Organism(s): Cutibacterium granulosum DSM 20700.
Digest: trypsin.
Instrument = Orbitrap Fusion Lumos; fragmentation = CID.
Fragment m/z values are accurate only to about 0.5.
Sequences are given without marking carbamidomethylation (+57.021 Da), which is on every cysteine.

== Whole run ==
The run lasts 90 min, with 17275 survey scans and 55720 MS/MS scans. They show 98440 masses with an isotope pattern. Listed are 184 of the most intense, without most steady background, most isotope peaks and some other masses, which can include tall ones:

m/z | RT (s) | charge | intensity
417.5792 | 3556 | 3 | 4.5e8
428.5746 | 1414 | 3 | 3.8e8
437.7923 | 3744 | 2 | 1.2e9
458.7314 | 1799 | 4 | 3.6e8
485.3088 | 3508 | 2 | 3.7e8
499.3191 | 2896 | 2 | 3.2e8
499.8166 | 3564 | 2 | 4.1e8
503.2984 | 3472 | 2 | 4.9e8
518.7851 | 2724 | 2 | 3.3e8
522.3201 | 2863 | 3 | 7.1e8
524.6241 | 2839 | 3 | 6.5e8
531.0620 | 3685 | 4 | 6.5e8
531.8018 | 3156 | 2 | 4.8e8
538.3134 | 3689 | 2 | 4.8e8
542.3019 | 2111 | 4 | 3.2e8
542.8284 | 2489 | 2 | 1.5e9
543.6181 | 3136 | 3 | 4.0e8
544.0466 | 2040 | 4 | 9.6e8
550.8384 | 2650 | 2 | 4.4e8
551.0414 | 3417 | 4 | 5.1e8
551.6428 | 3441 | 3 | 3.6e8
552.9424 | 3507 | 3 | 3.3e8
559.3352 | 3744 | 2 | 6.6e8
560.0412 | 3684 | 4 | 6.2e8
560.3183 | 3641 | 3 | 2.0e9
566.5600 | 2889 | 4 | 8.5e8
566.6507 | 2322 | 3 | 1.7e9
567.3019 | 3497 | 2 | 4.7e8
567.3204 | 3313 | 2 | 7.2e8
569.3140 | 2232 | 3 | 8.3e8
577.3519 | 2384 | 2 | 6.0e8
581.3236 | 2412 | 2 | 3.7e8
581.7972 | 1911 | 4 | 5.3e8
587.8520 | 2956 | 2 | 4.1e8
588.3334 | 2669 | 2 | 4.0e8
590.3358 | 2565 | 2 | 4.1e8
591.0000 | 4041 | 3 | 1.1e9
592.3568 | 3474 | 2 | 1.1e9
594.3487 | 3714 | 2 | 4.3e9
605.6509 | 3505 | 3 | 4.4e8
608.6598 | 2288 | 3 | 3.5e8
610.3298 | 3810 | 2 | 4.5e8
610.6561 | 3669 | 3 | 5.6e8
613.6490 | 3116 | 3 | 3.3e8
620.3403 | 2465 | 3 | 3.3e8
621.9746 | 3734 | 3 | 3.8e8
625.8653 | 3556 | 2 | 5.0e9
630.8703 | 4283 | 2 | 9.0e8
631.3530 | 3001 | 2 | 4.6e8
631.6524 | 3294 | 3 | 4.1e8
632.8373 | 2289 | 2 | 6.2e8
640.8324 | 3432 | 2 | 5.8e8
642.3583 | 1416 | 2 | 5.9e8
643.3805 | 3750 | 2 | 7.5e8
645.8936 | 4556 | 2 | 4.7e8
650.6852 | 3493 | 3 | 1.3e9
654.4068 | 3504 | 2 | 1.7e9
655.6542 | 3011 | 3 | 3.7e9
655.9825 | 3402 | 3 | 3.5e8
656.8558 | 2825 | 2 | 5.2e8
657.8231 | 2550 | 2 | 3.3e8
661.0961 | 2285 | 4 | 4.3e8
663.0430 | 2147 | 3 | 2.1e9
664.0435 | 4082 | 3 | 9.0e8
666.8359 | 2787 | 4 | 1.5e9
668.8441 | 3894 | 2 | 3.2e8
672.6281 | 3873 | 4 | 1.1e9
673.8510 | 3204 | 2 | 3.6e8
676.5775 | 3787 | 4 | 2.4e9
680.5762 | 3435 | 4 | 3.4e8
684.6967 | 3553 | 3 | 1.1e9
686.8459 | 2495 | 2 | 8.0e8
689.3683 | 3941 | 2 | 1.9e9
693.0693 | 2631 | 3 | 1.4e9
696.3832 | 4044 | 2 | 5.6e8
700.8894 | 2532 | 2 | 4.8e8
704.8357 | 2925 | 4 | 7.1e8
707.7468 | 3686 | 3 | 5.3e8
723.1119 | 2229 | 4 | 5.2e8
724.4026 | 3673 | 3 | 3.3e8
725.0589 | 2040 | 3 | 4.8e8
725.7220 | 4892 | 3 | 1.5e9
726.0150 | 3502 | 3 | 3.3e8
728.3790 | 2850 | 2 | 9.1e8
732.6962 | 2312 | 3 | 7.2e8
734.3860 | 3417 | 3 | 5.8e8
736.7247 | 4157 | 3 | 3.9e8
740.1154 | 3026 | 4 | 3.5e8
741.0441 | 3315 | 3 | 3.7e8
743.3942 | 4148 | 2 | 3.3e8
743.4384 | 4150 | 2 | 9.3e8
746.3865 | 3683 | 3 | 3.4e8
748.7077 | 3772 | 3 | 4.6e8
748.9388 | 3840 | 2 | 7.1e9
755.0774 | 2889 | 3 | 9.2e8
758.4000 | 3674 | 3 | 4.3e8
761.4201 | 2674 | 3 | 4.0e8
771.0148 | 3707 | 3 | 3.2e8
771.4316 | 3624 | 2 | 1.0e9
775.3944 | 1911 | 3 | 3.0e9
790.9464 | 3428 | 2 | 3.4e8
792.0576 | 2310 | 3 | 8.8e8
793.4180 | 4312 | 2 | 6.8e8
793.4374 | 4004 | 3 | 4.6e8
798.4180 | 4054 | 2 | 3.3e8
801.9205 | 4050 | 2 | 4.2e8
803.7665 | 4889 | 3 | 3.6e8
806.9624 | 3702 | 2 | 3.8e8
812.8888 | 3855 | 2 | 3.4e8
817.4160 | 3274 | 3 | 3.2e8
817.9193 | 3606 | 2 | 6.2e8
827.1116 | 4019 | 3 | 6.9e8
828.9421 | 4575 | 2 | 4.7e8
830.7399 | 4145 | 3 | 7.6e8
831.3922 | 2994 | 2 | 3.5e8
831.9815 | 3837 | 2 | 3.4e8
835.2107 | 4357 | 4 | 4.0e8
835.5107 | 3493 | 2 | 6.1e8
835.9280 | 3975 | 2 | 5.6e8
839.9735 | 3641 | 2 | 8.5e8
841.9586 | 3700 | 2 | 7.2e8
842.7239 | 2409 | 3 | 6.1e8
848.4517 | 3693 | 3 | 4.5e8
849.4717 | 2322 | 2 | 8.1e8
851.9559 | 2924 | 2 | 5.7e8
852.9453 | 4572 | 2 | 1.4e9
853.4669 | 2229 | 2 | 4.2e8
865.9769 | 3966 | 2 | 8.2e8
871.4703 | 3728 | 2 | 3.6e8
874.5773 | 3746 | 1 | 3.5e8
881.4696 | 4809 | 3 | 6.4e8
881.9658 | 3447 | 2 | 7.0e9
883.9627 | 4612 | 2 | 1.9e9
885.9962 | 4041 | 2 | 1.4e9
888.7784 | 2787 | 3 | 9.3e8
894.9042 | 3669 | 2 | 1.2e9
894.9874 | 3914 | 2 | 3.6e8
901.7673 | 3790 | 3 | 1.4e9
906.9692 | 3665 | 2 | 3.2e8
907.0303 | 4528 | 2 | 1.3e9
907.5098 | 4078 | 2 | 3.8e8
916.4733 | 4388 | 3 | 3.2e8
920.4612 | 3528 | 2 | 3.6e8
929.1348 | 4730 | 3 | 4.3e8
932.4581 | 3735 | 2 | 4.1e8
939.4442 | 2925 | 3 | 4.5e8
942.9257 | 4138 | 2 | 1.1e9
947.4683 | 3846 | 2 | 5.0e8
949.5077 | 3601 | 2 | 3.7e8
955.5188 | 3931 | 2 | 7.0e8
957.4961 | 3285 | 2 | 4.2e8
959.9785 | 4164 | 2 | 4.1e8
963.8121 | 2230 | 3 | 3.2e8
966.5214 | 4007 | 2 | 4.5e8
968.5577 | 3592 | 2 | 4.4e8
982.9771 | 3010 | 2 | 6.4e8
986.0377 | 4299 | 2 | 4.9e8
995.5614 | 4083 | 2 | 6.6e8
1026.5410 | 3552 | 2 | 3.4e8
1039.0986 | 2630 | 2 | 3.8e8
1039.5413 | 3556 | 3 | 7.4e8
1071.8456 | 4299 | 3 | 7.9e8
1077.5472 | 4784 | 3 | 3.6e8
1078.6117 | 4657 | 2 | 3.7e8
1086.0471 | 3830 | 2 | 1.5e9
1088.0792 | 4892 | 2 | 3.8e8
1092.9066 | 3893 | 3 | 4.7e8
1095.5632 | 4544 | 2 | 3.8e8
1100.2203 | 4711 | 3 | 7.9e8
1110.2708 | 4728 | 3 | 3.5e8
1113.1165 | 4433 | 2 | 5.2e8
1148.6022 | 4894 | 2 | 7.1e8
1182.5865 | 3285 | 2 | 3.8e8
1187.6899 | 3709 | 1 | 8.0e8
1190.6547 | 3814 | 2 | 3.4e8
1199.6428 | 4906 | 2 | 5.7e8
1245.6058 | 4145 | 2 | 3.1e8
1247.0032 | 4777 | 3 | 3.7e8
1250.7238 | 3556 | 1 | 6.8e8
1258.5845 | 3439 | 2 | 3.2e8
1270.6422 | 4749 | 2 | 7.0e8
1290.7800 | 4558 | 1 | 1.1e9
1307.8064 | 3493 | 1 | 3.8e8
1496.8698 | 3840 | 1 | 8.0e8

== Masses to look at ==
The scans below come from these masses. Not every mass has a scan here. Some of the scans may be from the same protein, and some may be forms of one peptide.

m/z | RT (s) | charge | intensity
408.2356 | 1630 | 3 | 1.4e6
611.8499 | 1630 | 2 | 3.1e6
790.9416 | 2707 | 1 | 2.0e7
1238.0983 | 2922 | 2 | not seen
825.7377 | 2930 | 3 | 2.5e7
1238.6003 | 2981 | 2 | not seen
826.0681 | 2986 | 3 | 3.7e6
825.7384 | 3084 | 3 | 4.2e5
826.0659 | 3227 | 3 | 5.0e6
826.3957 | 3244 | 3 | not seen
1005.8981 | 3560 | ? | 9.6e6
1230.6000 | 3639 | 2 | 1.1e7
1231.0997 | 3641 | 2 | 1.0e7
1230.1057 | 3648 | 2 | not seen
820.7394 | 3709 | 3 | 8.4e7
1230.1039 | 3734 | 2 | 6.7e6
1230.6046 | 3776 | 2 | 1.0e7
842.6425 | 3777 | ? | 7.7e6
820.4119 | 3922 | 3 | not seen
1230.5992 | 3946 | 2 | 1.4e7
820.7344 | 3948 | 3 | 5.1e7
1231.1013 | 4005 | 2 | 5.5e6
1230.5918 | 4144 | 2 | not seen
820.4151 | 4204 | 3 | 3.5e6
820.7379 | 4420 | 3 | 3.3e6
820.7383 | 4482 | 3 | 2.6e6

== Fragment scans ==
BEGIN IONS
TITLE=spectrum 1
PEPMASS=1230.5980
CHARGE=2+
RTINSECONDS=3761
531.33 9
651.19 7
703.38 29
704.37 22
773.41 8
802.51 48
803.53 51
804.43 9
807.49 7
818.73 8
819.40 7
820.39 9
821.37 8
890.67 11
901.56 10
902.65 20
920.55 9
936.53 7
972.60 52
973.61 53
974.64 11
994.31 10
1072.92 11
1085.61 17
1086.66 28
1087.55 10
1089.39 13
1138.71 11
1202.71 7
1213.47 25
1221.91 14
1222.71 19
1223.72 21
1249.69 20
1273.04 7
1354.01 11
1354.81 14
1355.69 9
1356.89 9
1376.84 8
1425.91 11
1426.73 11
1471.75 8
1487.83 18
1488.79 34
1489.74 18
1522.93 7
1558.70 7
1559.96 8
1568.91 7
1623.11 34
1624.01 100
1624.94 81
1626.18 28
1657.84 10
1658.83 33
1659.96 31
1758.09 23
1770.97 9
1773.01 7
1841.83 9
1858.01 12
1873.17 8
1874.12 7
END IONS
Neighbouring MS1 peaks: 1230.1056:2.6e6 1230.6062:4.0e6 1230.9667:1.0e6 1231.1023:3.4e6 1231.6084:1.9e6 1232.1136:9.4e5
What each peak is: {"y7": 803.53, "y8 +V": 902.65, "y9 +A": 973.61, "y10 +I": 1086.66, "y11 +H": 1223.72, "y12 +M": 1354.81, "y13 +A": 1425.91, "y15 +PT": 1624.01, "y16 +F": 1770.97, "y17++ +T": 936.53, "y18++ +D": 994.31, "b14": 1487.83, "b15 +A": 1558.70, "b16 +V": 1657.84, "b18 +VT": 1858.01, "y20-H2O++": 1085.61, "b8-H2O": 819.40, "b8-NH3": 820.39, "p-H2O++": 1221.91, "y7 isotope": 804.43, "y9 isotope": 974.64, "y10 isotope": 1087.55, "y12 isotope": 1355.69, "y13 isotope": 1426.73, "y15 isotope": 1624.94}
ID: GQSSNDTFPTAMHIAVVTAIN[+0.9840]ER (very low)
Source protein: Fumarate hydratase class II (fumC, A0A9X5LTD8), if the peptide is right

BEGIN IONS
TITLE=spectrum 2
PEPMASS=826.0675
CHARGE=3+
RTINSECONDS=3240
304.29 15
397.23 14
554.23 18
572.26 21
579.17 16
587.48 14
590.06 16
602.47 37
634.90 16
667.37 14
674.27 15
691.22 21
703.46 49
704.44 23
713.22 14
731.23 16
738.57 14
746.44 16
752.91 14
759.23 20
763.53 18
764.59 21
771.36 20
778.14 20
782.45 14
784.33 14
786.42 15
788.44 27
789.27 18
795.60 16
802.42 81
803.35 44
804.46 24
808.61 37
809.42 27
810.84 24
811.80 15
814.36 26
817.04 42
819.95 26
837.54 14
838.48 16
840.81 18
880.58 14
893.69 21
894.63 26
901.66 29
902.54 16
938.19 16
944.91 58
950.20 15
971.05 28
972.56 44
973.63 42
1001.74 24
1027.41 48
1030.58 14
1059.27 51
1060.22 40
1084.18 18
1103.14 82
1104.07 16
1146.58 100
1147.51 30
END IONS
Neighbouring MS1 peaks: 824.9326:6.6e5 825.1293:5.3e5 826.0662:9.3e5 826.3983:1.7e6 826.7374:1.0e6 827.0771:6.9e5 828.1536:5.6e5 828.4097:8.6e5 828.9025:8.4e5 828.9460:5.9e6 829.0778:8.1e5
What each peak is: {"y2 +ER": 304.29, "y5 +AIN": 602.47, "y6 +T": 703.46, "y7 +V": 802.42, "y8 +V": 901.66, "y9 +A": 972.56, "y14++": 771.36, "y15++ +P": 819.95, "y16++ +F": 893.69, "y18++ +DT": 1001.74, "y19++ +N[+0.9840]": 1059.27, "b7": 691.22, "b8 +F": 838.48, "b11++ +PTA": 554.23, "b14++ +M[+15.9949]HI": 752.91, "b15++ +A": 788.44, "b18++ +VVT": 938.19, "b6-H2O": 572.26, "b7-NH3": 674.27, "y6 isotope": 704.44, "y7 isotope": 803.35, "y8 isotope": 902.54}
ID: GQSSN[+0.9840]DTFPTAM[+15.9949]HIAVVTAINER (moderate); or GQ[+0.9840]SSNDTFPTAM[+15.9949]HIAVVTAINER (very low)
Source protein: Fumarate hydratase class II (fumC, A0A9X5LTD8)

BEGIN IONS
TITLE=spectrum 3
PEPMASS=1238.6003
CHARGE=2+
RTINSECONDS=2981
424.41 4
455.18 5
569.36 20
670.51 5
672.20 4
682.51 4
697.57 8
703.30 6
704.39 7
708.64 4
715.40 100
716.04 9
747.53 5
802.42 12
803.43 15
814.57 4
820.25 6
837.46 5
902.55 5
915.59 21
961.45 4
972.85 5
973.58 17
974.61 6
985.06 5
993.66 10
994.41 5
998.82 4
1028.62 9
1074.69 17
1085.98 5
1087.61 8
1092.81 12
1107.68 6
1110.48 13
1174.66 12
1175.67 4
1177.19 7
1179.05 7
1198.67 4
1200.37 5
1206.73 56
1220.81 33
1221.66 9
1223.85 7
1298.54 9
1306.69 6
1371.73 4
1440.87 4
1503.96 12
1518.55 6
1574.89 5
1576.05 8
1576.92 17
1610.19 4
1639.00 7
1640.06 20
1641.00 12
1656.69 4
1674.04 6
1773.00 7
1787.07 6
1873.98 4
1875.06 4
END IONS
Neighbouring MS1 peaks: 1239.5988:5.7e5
What each peak is: {"y6": 704.39, "y7 +V": 803.43, "y8 +V": 902.55, "y9 +A": 973.58, "y11 +HI": 1223.85, "y15": 1640.06, "y16 +F": 1787.07, "b8": 837.46, "b14": 1503.96, "b15 +A": 1574.89, "b16 +V": 1674.04, "b17 +V": 1773.00, "b18 +T": 1873.98, "y11-NH3": 1206.73, "y9 isotope": 974.61, "y15 isotope": 1641.00, "b18 isotope": 1875.06}
ID: GQSSNDTFPTAM[+15.9949]HIAVVTAIN[+0.9840]ER (moderate)
Source protein: Fumarate hydratase class II (fumC, A0A9X5LTD8), if the peptide is right

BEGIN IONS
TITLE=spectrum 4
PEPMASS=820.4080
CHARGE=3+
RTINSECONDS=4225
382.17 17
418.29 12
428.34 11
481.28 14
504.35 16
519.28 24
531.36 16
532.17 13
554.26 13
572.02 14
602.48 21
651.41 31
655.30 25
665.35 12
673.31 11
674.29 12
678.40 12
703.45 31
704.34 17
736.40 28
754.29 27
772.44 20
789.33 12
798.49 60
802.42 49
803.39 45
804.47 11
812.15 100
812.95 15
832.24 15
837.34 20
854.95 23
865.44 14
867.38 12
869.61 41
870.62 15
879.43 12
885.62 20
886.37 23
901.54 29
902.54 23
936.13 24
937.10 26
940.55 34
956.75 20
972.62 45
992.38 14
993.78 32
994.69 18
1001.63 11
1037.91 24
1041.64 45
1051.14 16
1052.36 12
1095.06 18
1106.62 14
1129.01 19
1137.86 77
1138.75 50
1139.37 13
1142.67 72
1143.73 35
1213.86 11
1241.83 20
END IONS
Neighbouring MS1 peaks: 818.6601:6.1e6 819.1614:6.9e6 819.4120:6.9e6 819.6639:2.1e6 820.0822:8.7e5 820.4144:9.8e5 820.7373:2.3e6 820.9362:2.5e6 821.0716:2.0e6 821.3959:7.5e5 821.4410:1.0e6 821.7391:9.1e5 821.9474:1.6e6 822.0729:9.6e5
What each peak is: {"y3 +NER": 418.29, "y4 +I": 531.36, "y5 +A": 602.48, "y6 +T": 703.45, "y7 +V": 802.42, "y8 +V": 901.54, "y9 +A": 972.62, "y15++": 812.15, "y16++ +F": 885.62, "y17++ +T": 936.13, "y18++ +D": 993.78, "y21++ +SSN": 1137.86, "b8": 837.34, "b11 +PTA": 1106.62, "b7-NH3": 673.31, "y6 isotope": 704.34}
ID: GQSSNDTFPTAMHIAVVTAINER (very high)
Source protein: Fumarate hydratase class II (fumC, A0A9X5LTD8)

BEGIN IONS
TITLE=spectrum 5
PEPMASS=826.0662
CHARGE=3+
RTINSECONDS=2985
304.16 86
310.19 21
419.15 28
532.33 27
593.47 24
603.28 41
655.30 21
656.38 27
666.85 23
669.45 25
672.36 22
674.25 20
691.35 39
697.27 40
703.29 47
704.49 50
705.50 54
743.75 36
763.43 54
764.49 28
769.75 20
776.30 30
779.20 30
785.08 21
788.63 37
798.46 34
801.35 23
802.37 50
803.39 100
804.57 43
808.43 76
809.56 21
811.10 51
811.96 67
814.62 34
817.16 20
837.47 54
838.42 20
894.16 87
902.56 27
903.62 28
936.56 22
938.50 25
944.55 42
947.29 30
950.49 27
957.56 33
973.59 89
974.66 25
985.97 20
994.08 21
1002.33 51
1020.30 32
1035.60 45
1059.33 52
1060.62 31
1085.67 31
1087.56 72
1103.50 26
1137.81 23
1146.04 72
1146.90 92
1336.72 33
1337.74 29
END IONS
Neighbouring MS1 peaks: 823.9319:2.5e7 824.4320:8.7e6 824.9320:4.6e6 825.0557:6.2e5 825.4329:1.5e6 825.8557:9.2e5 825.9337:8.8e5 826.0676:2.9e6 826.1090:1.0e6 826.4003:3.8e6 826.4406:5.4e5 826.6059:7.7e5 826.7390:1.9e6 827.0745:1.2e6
Compared with scan 4, the neutral mass is about 16.97 Da heavier. Moved by the same mass, divided by the ion's charge: that scan's y16++ to 894.16, y17++ to 944.55, y18++ to 1002.33, y21++ to 1146.04.
What each peak is: {"y2 +ER": 304.16, "y3 +N[+0.9840]": 419.15, "y4 +I": 532.33, "y5 +A": 603.28, "y6 +T": 704.49, "y7 +V": 803.39, "y8 +V": 902.56, "y9 +A": 973.59, "y16++": 894.16, "y17++ +T": 944.55, "y18++ +D": 1002.33, "y19++ +N": 1059.33, "y21++ +SS": 1146.04, "b10": 1035.60, "b7-H2O": 672.36, "b8 or b16++": 837.47, "y7 isotope": 804.57, "y9 isotope": 974.66}
ID: GQSSNDTFPTAM[+15.9949]HIAVVTAIN[+0.9840]ER (very high)
Source protein: Fumarate hydratase class II (fumC, A0A9X5LTD8)

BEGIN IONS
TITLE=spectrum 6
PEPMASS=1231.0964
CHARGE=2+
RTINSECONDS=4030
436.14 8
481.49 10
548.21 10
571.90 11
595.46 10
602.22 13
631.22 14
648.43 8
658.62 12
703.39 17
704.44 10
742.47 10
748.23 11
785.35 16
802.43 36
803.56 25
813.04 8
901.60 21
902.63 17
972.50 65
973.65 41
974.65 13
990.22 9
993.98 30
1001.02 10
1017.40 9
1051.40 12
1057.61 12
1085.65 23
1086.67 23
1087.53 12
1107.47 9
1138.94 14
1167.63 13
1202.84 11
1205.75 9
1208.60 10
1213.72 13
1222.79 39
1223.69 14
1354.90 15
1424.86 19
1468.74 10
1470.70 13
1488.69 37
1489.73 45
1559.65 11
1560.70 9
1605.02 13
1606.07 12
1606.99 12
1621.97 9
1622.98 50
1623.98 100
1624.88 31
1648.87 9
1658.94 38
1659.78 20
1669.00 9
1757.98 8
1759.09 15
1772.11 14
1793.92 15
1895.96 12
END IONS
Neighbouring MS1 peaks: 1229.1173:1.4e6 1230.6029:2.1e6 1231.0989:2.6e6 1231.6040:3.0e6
What each peak is: {"y6": 703.39, "y7 +V": 802.43, "y8 +V": 901.60, "y9 +A": 972.50, "y10 +I": 1085.65, "y11 +H": 1222.79, "y13 +AM": 1424.86, "y15 +PT": 1622.98, "b11": 1107.47, "b14 +MHI": 1488.69, "b15 +A": 1559.65, "b16 +V": 1658.94, "b17 +V": 1757.98, "y11-NH3": 1205.75, "b14-H2O": 1470.70, "y6 isotope": 704.44, "y9 isotope": 973.65, "y11 isotope": 1223.69, "b15 isotope": 1560.70, "b16 isotope": 1659.78}
ID: GQSSN[+0.9840]DTFPTAMHIAVVTAINER isolated at M+1 (moderate); or GQ[+0.9840]SSNDTFPTAMHIAVVTAINER isolated at M+1 (very low)
Source protein: Fumarate hydratase class II (fumC, A0A9X5LTD8)

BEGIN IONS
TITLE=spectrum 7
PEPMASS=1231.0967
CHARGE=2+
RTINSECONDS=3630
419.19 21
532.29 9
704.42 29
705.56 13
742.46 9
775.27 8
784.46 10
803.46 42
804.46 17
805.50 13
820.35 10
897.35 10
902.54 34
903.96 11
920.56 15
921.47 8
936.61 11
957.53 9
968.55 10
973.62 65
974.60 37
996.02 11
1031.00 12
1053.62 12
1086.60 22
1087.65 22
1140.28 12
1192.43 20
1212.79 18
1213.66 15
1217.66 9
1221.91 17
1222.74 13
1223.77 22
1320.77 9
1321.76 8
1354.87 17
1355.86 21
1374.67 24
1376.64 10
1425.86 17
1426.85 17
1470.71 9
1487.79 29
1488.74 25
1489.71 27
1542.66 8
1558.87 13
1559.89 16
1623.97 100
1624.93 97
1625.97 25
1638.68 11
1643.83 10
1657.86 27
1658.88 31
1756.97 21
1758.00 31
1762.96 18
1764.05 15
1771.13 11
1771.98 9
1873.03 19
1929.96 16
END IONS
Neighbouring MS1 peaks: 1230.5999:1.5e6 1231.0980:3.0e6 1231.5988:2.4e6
What each peak is: {"y3 +N[+0.9840]ER": 419.19, "y4 +I": 532.29, "y6 +TA": 704.42, "y7 +V": 803.46, "y8 +V": 902.54, "y9 +A": 973.62, "y10 +I": 1086.60, "y11 +H": 1223.77, "y12 +M": 1354.87, "y13 +A": 1425.86, "y15 +PT": 1623.97, "y16 +F": 1771.13, "y17++ +T": 936.61, "b13": 1374.67, "b14 +I": 1487.79, "b15 +A": 1558.87, "b16 +V": 1657.86, "b17 +V": 1756.97, "b8-NH3": 820.35, "b14-NH3": 1470.71, "p-H2O++": 1221.91, "y6 isotope": 705.56, "y7 isotope": 804.46, "y9 isotope": 974.60, "y13 isotope": 1426.85, "b14 isotope": 1488.74, "y15 isotope": 1624.93, "b16 isotope": 1658.88, "y16 isotope": 1771.98}
ID: GQSSNDTFPTAMHIAVVTAIN[+0.9840]ER isolated at M+1 (high)
Source protein: Fumarate hydratase class II (fumC, A0A9X5LTD8)

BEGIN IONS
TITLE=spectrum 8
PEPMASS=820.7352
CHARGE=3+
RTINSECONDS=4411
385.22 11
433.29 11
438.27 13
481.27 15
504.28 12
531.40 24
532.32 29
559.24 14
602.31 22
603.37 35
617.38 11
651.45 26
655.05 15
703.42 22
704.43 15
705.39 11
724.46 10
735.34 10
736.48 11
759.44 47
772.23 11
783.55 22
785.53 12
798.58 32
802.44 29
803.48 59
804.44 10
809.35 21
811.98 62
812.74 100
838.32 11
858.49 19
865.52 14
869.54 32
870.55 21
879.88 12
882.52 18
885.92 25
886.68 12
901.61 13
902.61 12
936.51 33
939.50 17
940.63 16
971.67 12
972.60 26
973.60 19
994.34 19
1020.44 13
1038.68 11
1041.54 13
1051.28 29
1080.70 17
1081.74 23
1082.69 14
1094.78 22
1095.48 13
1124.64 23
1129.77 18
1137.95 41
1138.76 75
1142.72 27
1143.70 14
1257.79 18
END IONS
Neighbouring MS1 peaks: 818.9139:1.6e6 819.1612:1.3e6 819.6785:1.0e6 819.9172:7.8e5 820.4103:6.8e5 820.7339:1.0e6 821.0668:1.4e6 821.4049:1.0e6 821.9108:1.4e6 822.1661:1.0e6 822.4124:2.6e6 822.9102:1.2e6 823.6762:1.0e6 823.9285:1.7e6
What each peak is: {"y4": 532.32, "y5 +A": 603.37, "y7 +VT": 803.48, "y15++": 812.74, "y16++ +F": 885.92, "y17++ +T": 936.51, "y18++ +D": 994.34, "y19++ +N": 1051.28, "y20++ +S": 1094.78, "y21++ +S": 1137.95, "y21+++": 759.44, "y7-H2O": 785.53, "y7 isotope": 804.44}
ID: GQSSNDTFPTAMHIAVVTAIN[+0.9840]ER (low); or GQSSN[+0.9840]DTFPTAMHIAVVTAINER (very low)
Source protein: Fumarate hydratase class II (fumC, A0A9X5LTD8), if the peptide is right

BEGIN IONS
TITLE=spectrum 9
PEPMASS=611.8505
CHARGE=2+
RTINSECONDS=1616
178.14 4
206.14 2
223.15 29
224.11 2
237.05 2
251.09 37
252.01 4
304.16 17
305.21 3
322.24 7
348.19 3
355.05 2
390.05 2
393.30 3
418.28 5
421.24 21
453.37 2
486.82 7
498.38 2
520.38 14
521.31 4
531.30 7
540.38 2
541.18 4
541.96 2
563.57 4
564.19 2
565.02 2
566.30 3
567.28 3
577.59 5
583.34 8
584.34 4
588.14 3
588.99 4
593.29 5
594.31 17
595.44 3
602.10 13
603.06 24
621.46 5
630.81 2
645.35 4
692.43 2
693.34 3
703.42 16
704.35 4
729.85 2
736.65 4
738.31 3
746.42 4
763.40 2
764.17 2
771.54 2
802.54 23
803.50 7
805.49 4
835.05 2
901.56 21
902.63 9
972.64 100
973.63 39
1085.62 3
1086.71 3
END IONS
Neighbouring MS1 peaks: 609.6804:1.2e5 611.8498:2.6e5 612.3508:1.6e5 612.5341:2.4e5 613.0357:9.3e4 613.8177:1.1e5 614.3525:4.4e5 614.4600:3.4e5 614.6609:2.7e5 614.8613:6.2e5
Relative to scan 4, this peptide measures about 1236.52 Da lighter. The peaks in common include scan 4's y3, y4, y6, y7, y8 and y9.
What each peak is: {"y3 +NER": 418.28, "y4 +I": 531.30, "y6 +TA": 703.42, "y7 +V": 802.54, "y8 +V": 901.56, "y9 +A": 972.64, "y9++": 486.82, "y10 +I": 1085.62, "b2 +HI": 251.09, "b3 +A": 322.24, "b4 +V": 421.24, "b5 +V": 520.38, "b6 +T": 621.46, "b7 +A": 692.43, "b8 +I": 805.49, "a2": 223.15, "a4": 393.30, "y2 or b3-H2O": 304.16, "p-H2O++": 603.06, "b5 isotope": 521.31, "y6 isotope": 704.35, "y7 isotope": 803.50, "y8 isotope": 902.63, "y9 isotope": 973.63}
ID: HIAVVTAINER (very high)
Source protein: Fumarate hydratase class II (fumC, A0A9X5LTD8)

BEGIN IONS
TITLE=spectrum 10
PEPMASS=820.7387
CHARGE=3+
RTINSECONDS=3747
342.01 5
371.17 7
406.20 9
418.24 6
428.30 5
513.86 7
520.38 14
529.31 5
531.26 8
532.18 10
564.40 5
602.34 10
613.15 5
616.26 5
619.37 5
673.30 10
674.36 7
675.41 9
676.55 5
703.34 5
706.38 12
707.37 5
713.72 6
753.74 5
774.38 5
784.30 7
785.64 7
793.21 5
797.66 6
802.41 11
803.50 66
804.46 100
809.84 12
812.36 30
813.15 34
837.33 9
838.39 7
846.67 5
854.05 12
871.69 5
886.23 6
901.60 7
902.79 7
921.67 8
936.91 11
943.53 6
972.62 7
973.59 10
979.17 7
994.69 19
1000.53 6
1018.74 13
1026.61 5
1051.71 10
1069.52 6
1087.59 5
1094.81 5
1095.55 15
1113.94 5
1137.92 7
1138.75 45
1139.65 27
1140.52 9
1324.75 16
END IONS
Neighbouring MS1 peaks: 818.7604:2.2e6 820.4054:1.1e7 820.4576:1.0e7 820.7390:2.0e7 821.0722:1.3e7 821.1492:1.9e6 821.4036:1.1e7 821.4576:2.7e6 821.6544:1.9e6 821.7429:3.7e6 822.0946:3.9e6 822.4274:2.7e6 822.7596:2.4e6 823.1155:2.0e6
What each peak is: {"y3 +NER": 418.24, "y4 +I": 531.26, "y5 +A": 602.34, "y6 +T": 703.34, "y7 +V": 802.41, "y8 +V": 901.60, "y9 +A": 972.62, "y15++": 812.36, "b8": 837.33, "b12++": 619.37, "b7-NH3": 673.30}
ID: GQSSNDTFPTAMHIAVVTAINER isolated at M+1 (very low); or GQSSN[+0.9840]DTFPTAMHIAVVTAINER (very low)
Source protein: Fumarate hydratase class II (fumC, A0A9X5LTD8), if the peptide is right

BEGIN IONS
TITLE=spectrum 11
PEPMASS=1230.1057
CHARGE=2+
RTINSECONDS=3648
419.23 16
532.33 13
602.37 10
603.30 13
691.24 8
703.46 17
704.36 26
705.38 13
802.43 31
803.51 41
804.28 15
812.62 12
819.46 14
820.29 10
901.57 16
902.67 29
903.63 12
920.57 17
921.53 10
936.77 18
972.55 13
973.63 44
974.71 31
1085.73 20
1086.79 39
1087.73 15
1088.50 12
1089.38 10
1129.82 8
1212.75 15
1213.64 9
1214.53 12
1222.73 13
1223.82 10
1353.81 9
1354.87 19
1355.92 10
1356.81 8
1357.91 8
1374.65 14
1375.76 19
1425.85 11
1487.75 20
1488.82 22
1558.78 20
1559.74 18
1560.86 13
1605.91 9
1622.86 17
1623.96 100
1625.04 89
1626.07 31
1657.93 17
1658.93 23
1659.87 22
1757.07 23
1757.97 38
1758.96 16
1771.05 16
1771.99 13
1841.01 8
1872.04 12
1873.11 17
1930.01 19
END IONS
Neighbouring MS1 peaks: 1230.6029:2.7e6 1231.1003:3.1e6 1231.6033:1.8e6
Same neutral mass as scan 4, at another charge, but 10 min earlier. The peaks in common include scan 4's y5, y6, y7, y8 and y9.
What each peak is: {"y5": 602.37, "y6 +T": 703.46, "y7 +V": 802.43, "y8 +V": 901.57, "y9 +A": 972.55, "y10 +I": 1085.73, "y11 +H": 1222.73, "y12 +M": 1353.81, "y15 +PTA": 1622.86, "b13": 1374.65, "b14 +I": 1487.75, "b15 +A": 1558.78, "b16 +V": 1657.93, "b17 +V": 1757.07, "y15-NH3": 1605.91, "b8-H2O": 819.46, "b18-NH3": 1841.01, "y11 isotope": 1223.82, "b14 isotope": 1488.82, "b15 isotope": 1559.74}
ID: GQSSNDTFPTAMHIAVVTAINER (high)
Source protein: Fumarate hydratase class II (fumC, A0A9X5LTD8)

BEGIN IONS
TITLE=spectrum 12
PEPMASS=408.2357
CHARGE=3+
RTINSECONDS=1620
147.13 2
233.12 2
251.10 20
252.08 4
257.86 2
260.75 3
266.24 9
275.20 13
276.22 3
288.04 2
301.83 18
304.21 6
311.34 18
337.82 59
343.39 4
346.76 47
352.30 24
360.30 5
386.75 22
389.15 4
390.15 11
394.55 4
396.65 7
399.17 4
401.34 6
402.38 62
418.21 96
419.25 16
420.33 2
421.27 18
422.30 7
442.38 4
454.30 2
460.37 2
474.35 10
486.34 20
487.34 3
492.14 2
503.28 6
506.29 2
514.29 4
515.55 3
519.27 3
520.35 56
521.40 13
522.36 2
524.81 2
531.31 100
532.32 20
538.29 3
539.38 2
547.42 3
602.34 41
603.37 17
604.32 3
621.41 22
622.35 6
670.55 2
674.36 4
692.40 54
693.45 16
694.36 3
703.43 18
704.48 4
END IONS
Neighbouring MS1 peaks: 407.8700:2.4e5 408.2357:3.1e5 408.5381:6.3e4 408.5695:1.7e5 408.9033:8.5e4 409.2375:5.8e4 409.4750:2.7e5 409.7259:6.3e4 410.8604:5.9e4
Same neutral mass as scan 9, at another charge and at about the same time. The peaks in common include that scan's b2, b4, b5, b6, b7, y3, y4 and y6.
What each peak is: {"y3 +NER": 418.21, "y4 +I": 531.31, "y4++": 266.24, "y5 +A": 602.34, "y5++": 301.83, "y6 +T": 703.43, "y6++": 352.30, "b2 +HI": 251.10, "b4 +AV": 421.27, "b5 +V": 520.35, "b5++": 260.75, "b6 +T": 621.41, "b6++": 311.34, "b7 +A": 692.40, "b7++": 346.76, "b9++ +IN": 460.37, "b10++ +E": 524.81, "y4-NH3": 514.29, "b2-H2O": 233.12, "b7-H2O++": 337.82, "y3 isotope": 419.25, "b4 isotope": 422.30, "b5 isotope": 521.40, "y4 isotope": 532.32, "y5 isotope": 603.37, "b6 isotope": 622.35, "b7 isotope": 693.45, "y6 isotope": 704.48}
ID: HIAVVTAINER (very high)
Source protein: Fumarate hydratase class II (fumC, A0A9X5LTD8)

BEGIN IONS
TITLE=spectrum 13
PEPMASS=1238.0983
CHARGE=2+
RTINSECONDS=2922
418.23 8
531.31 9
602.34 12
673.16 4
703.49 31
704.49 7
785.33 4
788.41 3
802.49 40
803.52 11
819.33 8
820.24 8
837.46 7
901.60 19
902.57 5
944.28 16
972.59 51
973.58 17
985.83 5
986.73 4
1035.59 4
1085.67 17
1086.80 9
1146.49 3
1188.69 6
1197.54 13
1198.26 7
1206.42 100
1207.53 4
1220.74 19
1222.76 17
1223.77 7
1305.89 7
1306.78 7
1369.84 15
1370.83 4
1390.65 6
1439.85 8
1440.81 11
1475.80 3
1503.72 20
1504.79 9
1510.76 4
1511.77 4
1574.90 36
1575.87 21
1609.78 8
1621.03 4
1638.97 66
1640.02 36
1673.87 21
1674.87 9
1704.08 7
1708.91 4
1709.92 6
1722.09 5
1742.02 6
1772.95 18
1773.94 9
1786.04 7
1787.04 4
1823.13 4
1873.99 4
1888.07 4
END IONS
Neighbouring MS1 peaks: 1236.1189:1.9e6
Against scan 4, the neutral mass is about 15.98 Da heavier. Shared peaks include that scan's b8, y3, y4, y5, y6, y7, y8 and y9. Shifted by that mass, divided by the ion's charge: scan 4's y17++ to 944.28.
What each peak is: {"y3 +NER": 418.23, "y4 +I": 531.31, "y5 +A": 602.34, "y6 +T": 703.49, "y7 +V": 802.49, "y8 +V": 901.60, "y9 +A": 972.59, "y10 +I": 1085.67, "y11 +H": 1222.76, "y12 +M[+15.9949]": 1369.84, "y13 +A": 1440.81, "y15 +PT": 1638.97, "y16 +F": 1786.04, "y17++ +T": 944.28, "b8": 837.46, "b10 +PT": 1035.59, "b13 +AM[+15.9949]H": 1390.65, "b14 +I": 1503.72, "b15 +A": 1574.90, "b16 +V": 1673.87, "b17 +V": 1772.95, "b18 +T": 1873.99, "y15-H2O": 1621.03, "b7-NH3": 673.16, "b8-H2O": 819.33, "a14": 1475.80, "y15++ or b8-NH3": 820.24, "y6 isotope": 704.49, "y7 isotope": 803.52, "y8 isotope": 902.57, "y9 isotope": 973.58, "y10 isotope": 1086.80, "y11 isotope": 1223.77, "y12 isotope": 1370.83, "b14 isotope": 1504.79, "b15 isotope": 1575.87, "y15 isotope": 1640.02, "b16 isotope": 1674.87, "b17 isotope": 1773.94, "y16 isotope": 1787.04}
ID: GQSSNDTFPTAM[+15.9949]HIAVVTAINER (very high)
Source protein: Fumarate hydratase class II (fumC, A0A9X5LTD8)

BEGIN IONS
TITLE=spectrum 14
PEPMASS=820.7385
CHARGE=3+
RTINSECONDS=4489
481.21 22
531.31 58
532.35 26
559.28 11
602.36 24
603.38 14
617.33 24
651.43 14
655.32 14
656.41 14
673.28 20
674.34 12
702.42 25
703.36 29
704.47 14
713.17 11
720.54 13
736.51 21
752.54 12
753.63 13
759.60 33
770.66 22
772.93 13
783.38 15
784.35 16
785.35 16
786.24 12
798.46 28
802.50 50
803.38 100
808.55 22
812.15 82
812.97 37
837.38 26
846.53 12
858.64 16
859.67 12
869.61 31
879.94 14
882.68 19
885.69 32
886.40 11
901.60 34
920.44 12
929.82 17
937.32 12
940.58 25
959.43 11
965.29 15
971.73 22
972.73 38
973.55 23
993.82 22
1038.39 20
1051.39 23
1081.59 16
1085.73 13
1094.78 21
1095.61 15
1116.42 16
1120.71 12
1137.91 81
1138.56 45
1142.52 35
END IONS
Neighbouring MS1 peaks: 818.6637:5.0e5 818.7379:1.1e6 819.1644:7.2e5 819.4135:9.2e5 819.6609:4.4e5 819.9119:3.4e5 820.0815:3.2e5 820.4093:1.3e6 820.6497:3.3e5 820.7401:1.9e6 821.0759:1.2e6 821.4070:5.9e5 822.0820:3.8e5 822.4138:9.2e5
What each peak is: {"y4": 531.31, "y5 +A": 602.36, "y6 +T": 703.36, "y7 +V": 802.50, "y8 +V": 901.60, "y9 +A": 972.73, "y10 +I": 1085.73, "y13++ +AMH": 713.17, "y15++ +PT": 812.15, "y16++ +F": 885.69, "y18++ +DT": 993.82, "y20++ +SN[+0.9840]": 1094.78, "y21++ +S": 1137.91, "b7-H2O": 673.28, "y4 isotope": 532.35, "b7-H2O isotope": 674.34, "y6 isotope": 704.47, "y9 isotope": 973.55}
ID: GQSSN[+0.9840]DTFPTAMHIAVVTAINER (low); or GQSSNDTFPTAMHIAVVTAINER isolated at M+1 (very low)
Source protein: Fumarate hydratase class II (fumC, A0A9X5LTD8)

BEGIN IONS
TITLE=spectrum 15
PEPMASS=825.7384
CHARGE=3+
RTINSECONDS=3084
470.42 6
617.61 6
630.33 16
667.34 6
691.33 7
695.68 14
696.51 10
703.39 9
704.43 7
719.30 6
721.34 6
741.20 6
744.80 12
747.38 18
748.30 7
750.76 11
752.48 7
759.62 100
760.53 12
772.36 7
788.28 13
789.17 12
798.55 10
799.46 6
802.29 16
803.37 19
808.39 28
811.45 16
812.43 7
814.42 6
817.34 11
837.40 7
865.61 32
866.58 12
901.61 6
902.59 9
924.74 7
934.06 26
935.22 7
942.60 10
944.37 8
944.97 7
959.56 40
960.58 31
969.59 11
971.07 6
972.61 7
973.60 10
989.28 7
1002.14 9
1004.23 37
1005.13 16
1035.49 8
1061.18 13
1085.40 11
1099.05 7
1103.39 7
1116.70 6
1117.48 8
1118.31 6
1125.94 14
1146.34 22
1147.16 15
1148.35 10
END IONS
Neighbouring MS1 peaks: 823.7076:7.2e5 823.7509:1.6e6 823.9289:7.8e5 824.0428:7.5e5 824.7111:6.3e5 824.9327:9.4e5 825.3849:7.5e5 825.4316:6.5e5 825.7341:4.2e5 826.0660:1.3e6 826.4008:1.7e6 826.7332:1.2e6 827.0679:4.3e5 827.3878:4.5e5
The same neutral mass as scan 13, at another charge, but 3 min later. The peaks in common include scan 13's y6, y7 and y10.
What each peak is: {"y6": 703.39, "y7 +V": 802.29, "y10 +IAV": 1085.40, "b9": 934.06, "b13++": 695.68, "b9 isotope": 935.22}
ID: GQSSNDTFPTAM[+15.9949]HIAVVTAINER (high)
Source protein: Fumarate hydratase class II (fumC, A0A9X5LTD8)

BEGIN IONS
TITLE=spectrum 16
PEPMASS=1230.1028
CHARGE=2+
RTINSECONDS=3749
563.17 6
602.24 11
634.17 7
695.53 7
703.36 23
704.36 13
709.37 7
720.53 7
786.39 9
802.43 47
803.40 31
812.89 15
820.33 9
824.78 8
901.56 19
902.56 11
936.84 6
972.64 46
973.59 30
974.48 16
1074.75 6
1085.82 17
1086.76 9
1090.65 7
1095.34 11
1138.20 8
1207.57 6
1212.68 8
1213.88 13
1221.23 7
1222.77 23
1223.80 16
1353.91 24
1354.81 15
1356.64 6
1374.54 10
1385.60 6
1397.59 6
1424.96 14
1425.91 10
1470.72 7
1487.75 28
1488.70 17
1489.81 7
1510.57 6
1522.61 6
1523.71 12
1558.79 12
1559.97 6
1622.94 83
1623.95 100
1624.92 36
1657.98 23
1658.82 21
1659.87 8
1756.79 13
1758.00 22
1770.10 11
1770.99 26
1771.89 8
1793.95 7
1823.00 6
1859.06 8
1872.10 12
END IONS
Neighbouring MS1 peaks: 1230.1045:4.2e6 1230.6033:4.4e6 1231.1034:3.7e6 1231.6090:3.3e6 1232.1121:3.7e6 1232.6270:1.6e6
The same precursor as scan 11, but 2 min later. Recurring here: scan 11's y6, y7, y8, y9, y10, y11, y12 and y15.
What each peak is: {"y5": 602.24, "y6 +T": 703.36, "y7 +V": 802.43, "y8 +V": 901.56, "y9 +A": 972.64, "y10 +I": 1085.82, "y11 +H": 1222.77, "y12 +M": 1353.91, "y13 +A": 1424.96, "y15 +PT": 1622.94, "y16 +F": 1770.10, "b13": 1374.54, "b14 +I": 1487.75, "b15 +A": 1558.79, "b16 +V": 1657.98, "b17 +V": 1756.79, "b8-NH3": 820.33, "b13-H2O": 1356.64, "b14-NH3": 1470.72, "p-H2O++": 1221.23, "y6 isotope": 704.36, "y7 isotope": 803.40, "y8 isotope": 902.56, "y9 isotope": 973.59, "y10 isotope": 1086.76, "y11 isotope": 1223.80, "y12 isotope": 1354.81, "y13 isotope": 1425.91, "b14 isotope": 1488.70, "b15 isotope": 1559.97, "y15 isotope": 1623.95, "b16 isotope": 1658.82}
ID: GQSSNDTFPTAMHIAVVTAINER (very high)
Source protein: Fumarate hydratase class II (fumC, A0A9X5LTD8)

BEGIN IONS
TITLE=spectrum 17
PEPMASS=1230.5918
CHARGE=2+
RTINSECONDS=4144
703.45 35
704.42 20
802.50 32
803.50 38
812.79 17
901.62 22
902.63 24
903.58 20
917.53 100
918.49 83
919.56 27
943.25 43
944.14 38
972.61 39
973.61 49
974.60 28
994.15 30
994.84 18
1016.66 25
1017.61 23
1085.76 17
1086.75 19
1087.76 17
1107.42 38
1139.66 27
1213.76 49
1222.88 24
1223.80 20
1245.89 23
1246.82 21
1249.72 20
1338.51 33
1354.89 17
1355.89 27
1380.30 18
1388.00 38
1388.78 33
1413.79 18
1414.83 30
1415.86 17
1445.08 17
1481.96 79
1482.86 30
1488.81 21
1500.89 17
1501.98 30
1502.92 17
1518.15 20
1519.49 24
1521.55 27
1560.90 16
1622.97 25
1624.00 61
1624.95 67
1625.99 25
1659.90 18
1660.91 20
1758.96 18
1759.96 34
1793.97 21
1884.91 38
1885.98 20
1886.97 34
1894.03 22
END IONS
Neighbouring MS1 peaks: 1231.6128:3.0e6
What each peak is: {"y7": 803.50, "y8 +V": 902.63, "y9 +A": 973.61, "y10 +I": 1086.75, "y12 +MH": 1354.89, "y15 +PTA": 1624.00, "y15++": 812.79, "y18++ +DTF": 994.15, "y20-H2O++": 1085.76, "b9-NH3": 917.53, "y9 isotope": 974.60, "y15 isotope": 1624.95}
ID: GQSSNDTFPTAMHIAVVTAIN[+0.9840]ER (very low); or GQSSN[+0.9840]DTFPTAMHIAVVTAINER (very low); or GQ[+0.9840]SSNDTFPTAMHIAVVTAINER (very low)
Source protein: Fumarate hydratase class II (fumC, A0A9X5LTD8), if the peptide is right

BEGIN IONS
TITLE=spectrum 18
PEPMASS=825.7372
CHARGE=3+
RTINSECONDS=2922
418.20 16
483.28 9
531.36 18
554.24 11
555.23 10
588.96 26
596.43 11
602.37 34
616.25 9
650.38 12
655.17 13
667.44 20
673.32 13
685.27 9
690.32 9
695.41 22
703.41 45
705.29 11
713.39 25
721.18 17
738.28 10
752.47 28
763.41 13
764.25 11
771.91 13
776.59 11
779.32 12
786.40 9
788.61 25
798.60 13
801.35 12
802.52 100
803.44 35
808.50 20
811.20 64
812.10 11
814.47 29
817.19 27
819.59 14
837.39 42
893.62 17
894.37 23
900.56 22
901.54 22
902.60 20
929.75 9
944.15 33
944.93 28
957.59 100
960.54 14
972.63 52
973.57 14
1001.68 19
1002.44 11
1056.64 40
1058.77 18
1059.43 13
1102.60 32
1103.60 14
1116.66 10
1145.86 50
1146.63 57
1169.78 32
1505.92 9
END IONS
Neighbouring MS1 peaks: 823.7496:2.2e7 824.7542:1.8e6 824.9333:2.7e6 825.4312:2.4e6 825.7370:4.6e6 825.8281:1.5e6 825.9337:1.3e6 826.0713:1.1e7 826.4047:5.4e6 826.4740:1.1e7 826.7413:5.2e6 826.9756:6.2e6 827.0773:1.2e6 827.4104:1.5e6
The same neutral mass as scan 13, in a different charge state and at about the same time. Recurring here: scan 13's y3, y4, y5, y6, y7, y8, y9 and y17++.
What each peak is: {"y3 +NER": 418.20, "y4 +I": 531.36, "y5 +A": 602.37, "y6 +T": 703.41, "y7 +V": 802.52, "y8 +V": 901.54, "y9 +A": 972.63, "y13++": 721.18, "y14++ +T": 771.91, "y16++ +FP": 893.62, "y17++ +T": 944.15, "y18++ +D": 1001.68, "y19++ +N": 1058.77, "y21++ +SS": 1145.86, "b7": 690.32, "b11++": 554.24, "b14++ +M[+15.9949]HI": 752.47, "b7-NH3": 673.32, "b8 or b16++": 837.39, "y7 isotope": 803.44, "y9 isotope": 973.57}
ID: GQSSNDTFPTAM[+15.9949]HIAVVTAINER (very high)
Source protein: Fumarate hydratase class II (fumC, A0A9X5LTD8)

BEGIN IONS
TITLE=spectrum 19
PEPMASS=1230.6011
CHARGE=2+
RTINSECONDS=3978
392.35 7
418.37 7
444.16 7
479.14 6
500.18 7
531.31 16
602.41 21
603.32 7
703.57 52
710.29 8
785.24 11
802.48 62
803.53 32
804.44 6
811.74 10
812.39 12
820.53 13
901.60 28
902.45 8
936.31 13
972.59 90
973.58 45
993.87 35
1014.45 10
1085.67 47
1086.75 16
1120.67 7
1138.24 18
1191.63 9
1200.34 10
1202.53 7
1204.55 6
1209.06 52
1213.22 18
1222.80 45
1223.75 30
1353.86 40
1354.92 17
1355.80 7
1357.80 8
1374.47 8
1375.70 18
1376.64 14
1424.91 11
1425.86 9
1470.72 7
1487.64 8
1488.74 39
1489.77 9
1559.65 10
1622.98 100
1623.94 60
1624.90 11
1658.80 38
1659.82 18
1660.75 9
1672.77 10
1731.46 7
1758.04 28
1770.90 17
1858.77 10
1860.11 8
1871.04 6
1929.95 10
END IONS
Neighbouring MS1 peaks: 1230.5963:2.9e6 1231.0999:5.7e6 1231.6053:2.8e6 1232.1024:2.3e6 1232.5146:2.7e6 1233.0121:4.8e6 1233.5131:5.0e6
What each peak is: {"y3 +NER": 418.37, "y4 +I": 531.31, "y5 +A": 602.41, "y6 +T": 703.57, "y7 +V": 802.48, "y8 +V": 901.60, "y9 +A": 972.59, "y10 +I": 1085.67, "y11 +H": 1222.80, "y12 +M": 1353.86, "y13 +A": 1424.91, "y15 +PT": 1622.98, "y15++": 812.39, "y17 +TF": 1871.04, "y17++": 936.31, "y18++ +D": 993.87, "y21++ +SSN[+0.9840]": 1138.24, "b13": 1375.70, "b14 +I": 1488.74, "b15 +A": 1559.65, "b16 +V": 1658.80, "b17 +V": 1758.04, "b19 +TA": 1929.95, "b8-H2O": 820.53, "b13-H2O": 1357.80, "b14-H2O": 1470.72, "y5 isotope": 603.32, "y7 isotope": 803.53, "y8 isotope": 902.45, "y9 isotope": 973.58, "y10 isotope": 1086.75, "y11 isotope": 1223.75, "y12 isotope": 1354.92, "b13 isotope": 1376.64, "y13 isotope": 1425.86, "b14 isotope": 1489.77, "y15 isotope": 1623.94, "b16 isotope": 1659.82}
ID: GQSSN[+0.9840]DTFPTAMHIAVVTAINER (low)
Source protein: Fumarate hydratase class II (fumC, A0A9X5LTD8), if the peptide is right

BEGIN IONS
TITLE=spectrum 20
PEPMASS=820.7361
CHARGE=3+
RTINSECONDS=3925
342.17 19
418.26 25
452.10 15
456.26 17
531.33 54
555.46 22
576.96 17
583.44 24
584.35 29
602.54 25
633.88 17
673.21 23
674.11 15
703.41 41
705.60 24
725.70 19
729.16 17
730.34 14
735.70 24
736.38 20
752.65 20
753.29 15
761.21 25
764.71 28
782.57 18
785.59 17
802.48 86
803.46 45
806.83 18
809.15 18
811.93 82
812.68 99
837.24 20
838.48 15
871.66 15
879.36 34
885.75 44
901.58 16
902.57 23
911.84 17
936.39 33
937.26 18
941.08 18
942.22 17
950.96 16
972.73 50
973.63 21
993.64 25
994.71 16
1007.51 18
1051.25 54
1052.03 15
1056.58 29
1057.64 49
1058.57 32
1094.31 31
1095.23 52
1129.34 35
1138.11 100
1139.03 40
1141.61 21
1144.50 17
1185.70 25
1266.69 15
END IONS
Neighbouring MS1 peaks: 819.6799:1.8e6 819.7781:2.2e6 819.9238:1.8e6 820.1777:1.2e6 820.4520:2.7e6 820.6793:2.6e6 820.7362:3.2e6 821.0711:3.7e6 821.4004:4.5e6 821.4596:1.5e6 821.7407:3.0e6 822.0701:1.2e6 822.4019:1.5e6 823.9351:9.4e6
Compared with scan 4, this peptide measures about 0.98 Da heavier. Shared peaks include that scan's y7, y8, y9, y15++, y16++, y17++, y18++ and y21++.
What each peak is: {"y3 +NER": 418.26, "y4 +I": 531.33, "y6 +TA": 703.41, "y7 +V": 802.48, "y8 +V": 901.58, "y9 +A": 972.73, "y15++": 811.93, "y16++ +F": 885.75, "y17++ +T": 936.39, "y18++ +D": 993.64, "y19++ +N[+0.9840]": 1051.25, "y21++ +SS": 1138.11, "b17++": 879.36, "y5-H2O": 584.35, "b4-H2O": 342.17, "b7-H2O": 673.21, "y7 isotope": 803.46, "y9 isotope": 973.63}
ID: GQSSN[+0.9840]DTFPTAMHIAVVTAINER (moderate)
Source protein: Fumarate hydratase class II (fumC, A0A9X5LTD8), if the peptide is right

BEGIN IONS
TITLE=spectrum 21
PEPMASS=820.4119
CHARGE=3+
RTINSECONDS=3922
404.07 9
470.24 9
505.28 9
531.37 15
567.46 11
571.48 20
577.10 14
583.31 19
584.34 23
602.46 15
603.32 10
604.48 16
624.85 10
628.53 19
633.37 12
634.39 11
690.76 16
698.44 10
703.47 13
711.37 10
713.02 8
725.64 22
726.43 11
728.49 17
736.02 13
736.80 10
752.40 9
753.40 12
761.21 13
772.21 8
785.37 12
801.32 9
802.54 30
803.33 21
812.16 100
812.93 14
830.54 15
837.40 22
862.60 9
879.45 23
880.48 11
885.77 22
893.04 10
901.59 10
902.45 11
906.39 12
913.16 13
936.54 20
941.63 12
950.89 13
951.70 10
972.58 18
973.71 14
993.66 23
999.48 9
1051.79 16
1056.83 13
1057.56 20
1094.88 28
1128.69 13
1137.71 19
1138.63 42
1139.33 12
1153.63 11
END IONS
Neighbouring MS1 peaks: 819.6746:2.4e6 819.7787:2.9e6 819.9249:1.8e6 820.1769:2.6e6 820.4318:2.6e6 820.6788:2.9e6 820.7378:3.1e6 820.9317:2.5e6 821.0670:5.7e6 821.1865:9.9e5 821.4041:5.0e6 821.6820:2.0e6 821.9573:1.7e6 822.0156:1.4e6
The same precursor as scan 4, but 5 min earlier. Recurring here: that scan's y6, y7, y8, y9, y15++, y16++, y18++ and y21++.
What each peak is: {"y4": 531.37, "y5 +A": 602.46, "y6 +T": 703.47, "y7 +V": 802.54, "y8 +V": 901.59, "y9 +A": 972.58, "y13++": 713.02, "y15++ +PT": 812.16, "y16++ +F": 885.77, "y18++ +DT": 993.66, "y21++ +SSN": 1137.71, "b8": 837.40, "y5-H2O": 584.34, "y9 isotope": 973.71}
ID: GQSSNDTFPTAMHIAVVTAINER (high)
Source protein: Fumarate hydratase class II (fumC, A0A9X5LTD8)

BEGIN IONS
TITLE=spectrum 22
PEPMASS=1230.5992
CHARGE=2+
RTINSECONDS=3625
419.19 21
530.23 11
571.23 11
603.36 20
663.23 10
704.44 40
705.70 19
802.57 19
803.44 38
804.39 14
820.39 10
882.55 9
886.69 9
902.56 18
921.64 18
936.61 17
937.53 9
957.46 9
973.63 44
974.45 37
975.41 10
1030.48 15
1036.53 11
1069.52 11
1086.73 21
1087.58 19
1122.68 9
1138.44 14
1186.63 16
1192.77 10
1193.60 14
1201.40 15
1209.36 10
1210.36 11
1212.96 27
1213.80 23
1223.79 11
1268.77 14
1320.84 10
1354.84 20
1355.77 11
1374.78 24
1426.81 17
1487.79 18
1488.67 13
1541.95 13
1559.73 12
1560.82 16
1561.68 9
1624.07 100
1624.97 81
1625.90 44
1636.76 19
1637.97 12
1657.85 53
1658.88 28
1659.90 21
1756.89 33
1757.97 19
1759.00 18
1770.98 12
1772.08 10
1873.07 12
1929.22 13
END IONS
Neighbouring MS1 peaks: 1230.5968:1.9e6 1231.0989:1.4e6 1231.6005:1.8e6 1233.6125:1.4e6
Relative to scan 11, this peptide measures about 0.99 Da heavier. The peaks in common include that scan's b13, b14, b16 and b17.
What each peak is: {"y3 +N[+0.9840]ER": 419.19, "y5 +AI": 603.36, "y6 +T": 704.44, "y7 +V": 803.44, "y8 +V": 902.56, "y9 +A": 973.63, "y10 +I": 1086.73, "y11 +H": 1223.79, "y12 +M": 1354.84, "y15 +PTA": 1624.07, "y16 +F": 1770.98, "y17++ +T": 936.61, "b13": 1374.78, "b14 +I": 1487.79, "b16 +AV": 1657.85, "b17 +V": 1756.89, "b6-H2O": 571.23, "b8-NH3": 820.39, "y7 isotope": 804.39, "y12 isotope": 1355.77, "b14 isotope": 1488.67, "y15 isotope": 1624.97, "b16 isotope": 1658.88, "b17 isotope": 1757.97, "y16 isotope": 1772.08}
ID: GQSSNDTFPTAMHIAVVTAIN[+0.9840]ER (high)
Source protein: Fumarate hydratase class II (fumC, A0A9X5LTD8)

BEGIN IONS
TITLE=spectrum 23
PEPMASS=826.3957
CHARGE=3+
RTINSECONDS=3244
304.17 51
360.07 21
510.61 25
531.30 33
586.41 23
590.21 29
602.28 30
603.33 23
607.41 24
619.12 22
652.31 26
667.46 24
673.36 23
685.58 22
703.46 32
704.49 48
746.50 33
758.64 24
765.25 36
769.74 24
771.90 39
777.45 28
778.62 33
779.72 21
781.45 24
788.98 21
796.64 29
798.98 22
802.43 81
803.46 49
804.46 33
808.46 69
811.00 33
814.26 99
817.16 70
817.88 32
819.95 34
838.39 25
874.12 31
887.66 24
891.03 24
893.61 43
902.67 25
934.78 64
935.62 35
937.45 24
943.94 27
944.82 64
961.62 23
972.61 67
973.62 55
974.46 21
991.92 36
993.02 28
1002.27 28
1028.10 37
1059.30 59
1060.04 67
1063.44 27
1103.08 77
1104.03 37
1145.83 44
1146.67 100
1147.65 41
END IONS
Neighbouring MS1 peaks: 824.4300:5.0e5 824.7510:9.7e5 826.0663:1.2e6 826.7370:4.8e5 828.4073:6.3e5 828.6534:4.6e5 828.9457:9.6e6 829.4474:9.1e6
Compared with scan 5, this peptide measures about 0.99 Da heavier. Recurring here: that scan's y2, y6, y8, y17++ and y18++.
What each peak is: {"y2 +ER": 304.17, "y6": 704.49, "y8 +VV": 902.67, "y14++": 771.90, "y17++ +TFP": 944.82, "y18++ +D": 1002.27, "y20++ +SN[+0.9840]": 1103.08, "y21++ +S": 1146.67, "b4": 360.07, "b6 +N[+0.9840]D": 590.21, "b8 +TF": 838.39, "b17++": 887.66, "y5-NH3": 586.41, "b7-H2O": 673.36}
ID: GQSSN[+0.9840]DTFPTAM[+15.9949]HIAVVTAIN[+0.9840]ER (high); or GQ[+0.9840]SSNDTFPTAM[+15.9949]HIAVVTAIN[+0.9840]ER (very low)
Source protein: Fumarate hydratase class II (fumC, A0A9X5LTD8)

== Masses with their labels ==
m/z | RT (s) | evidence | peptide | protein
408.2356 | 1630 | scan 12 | HIAVVTAINER | fumC
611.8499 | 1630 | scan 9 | HIAVVTAINER | fumC
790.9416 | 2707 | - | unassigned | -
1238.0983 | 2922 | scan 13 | GQSSNDTFPTAM[+15.9949]HIAVVTAINER | fumC
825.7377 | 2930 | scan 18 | GQSSNDTFPTAM[+15.9949]HIAVVTAINER | fumC
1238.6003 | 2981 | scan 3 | GQSSNDTFPTAM[+15.9949]HIAVVTAIN[+0.9840]ER (uncertain) | fumC, if the peptide is right
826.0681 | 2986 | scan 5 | GQSSNDTFPTAM[+15.9949]HIAVVTAIN[+0.9840]ER | fumC
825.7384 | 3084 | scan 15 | GQSSNDTFPTAM[+15.9949]HIAVVTAINER | fumC
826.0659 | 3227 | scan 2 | GQSSN[+0.9840]DTFPTAM[+15.9949]HIAVVTAINER (site uncertain) | fumC
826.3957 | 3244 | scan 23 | GQSSN[+0.9840]DTFPTAM[+15.9949]HIAVVTAIN[+0.9840]ER (site uncertain) | fumC
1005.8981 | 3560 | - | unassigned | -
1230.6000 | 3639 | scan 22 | GQSSNDTFPTAMHIAVVTAIN[+0.9840]ER | fumC
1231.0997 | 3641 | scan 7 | GQSSNDTFPTAMHIAVVTAIN[+0.9840]ER isolated at M+1 | fumC
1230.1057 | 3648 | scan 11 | GQSSNDTFPTAMHIAVVTAINER | fumC
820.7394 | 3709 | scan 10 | GQSSNDTFPTAMHIAVVTAINER isolated at M+1 (only a guess) | fumC, if the peptide is right
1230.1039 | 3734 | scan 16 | GQSSNDTFPTAMHIAVVTAINER | fumC
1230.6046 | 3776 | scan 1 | GQSSNDTFPTAMHIAVVTAIN[+0.9840]ER (only a guess) | fumC, if the peptide is right
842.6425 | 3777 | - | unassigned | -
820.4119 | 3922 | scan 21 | GQSSNDTFPTAMHIAVVTAINER | fumC
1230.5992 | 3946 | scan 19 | GQSSN[+0.9840]DTFPTAMHIAVVTAINER (only a guess) | fumC, if the peptide is right
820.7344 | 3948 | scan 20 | GQSSN[+0.9840]DTFPTAMHIAVVTAINER (uncertain) | fumC, if the peptide is right
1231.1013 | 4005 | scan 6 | GQSSN[+0.9840]DTFPTAMHIAVVTAINER isolated at M+1 (uncertain) | fumC
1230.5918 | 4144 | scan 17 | GQSSNDTFPTAMHIAVVTAIN[+0.9840]ER (only a guess) | fumC, if the peptide is right
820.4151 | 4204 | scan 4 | GQSSNDTFPTAMHIAVVTAINER | fumC
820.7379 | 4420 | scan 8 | GQSSNDTFPTAMHIAVVTAIN[+0.9840]ER (only a guess) | fumC, if the peptide is right
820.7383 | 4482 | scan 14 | GQSSN[+0.9840]DTFPTAMHIAVVTAINER (uncertain) | fumC

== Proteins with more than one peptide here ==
- Scans 2, 4, 5, 6, 7, 9, 11, 12, 13, 14, 15, 16, 18, 21, 22 and 23: 2 peptides of Fumarate hydratase class II (fumC, A0A9X5LTD8). These scans cover residues 139-161 of its 469 residues. Scans 1, 3, 8, 10, 17, 19 and 20 may belong here too.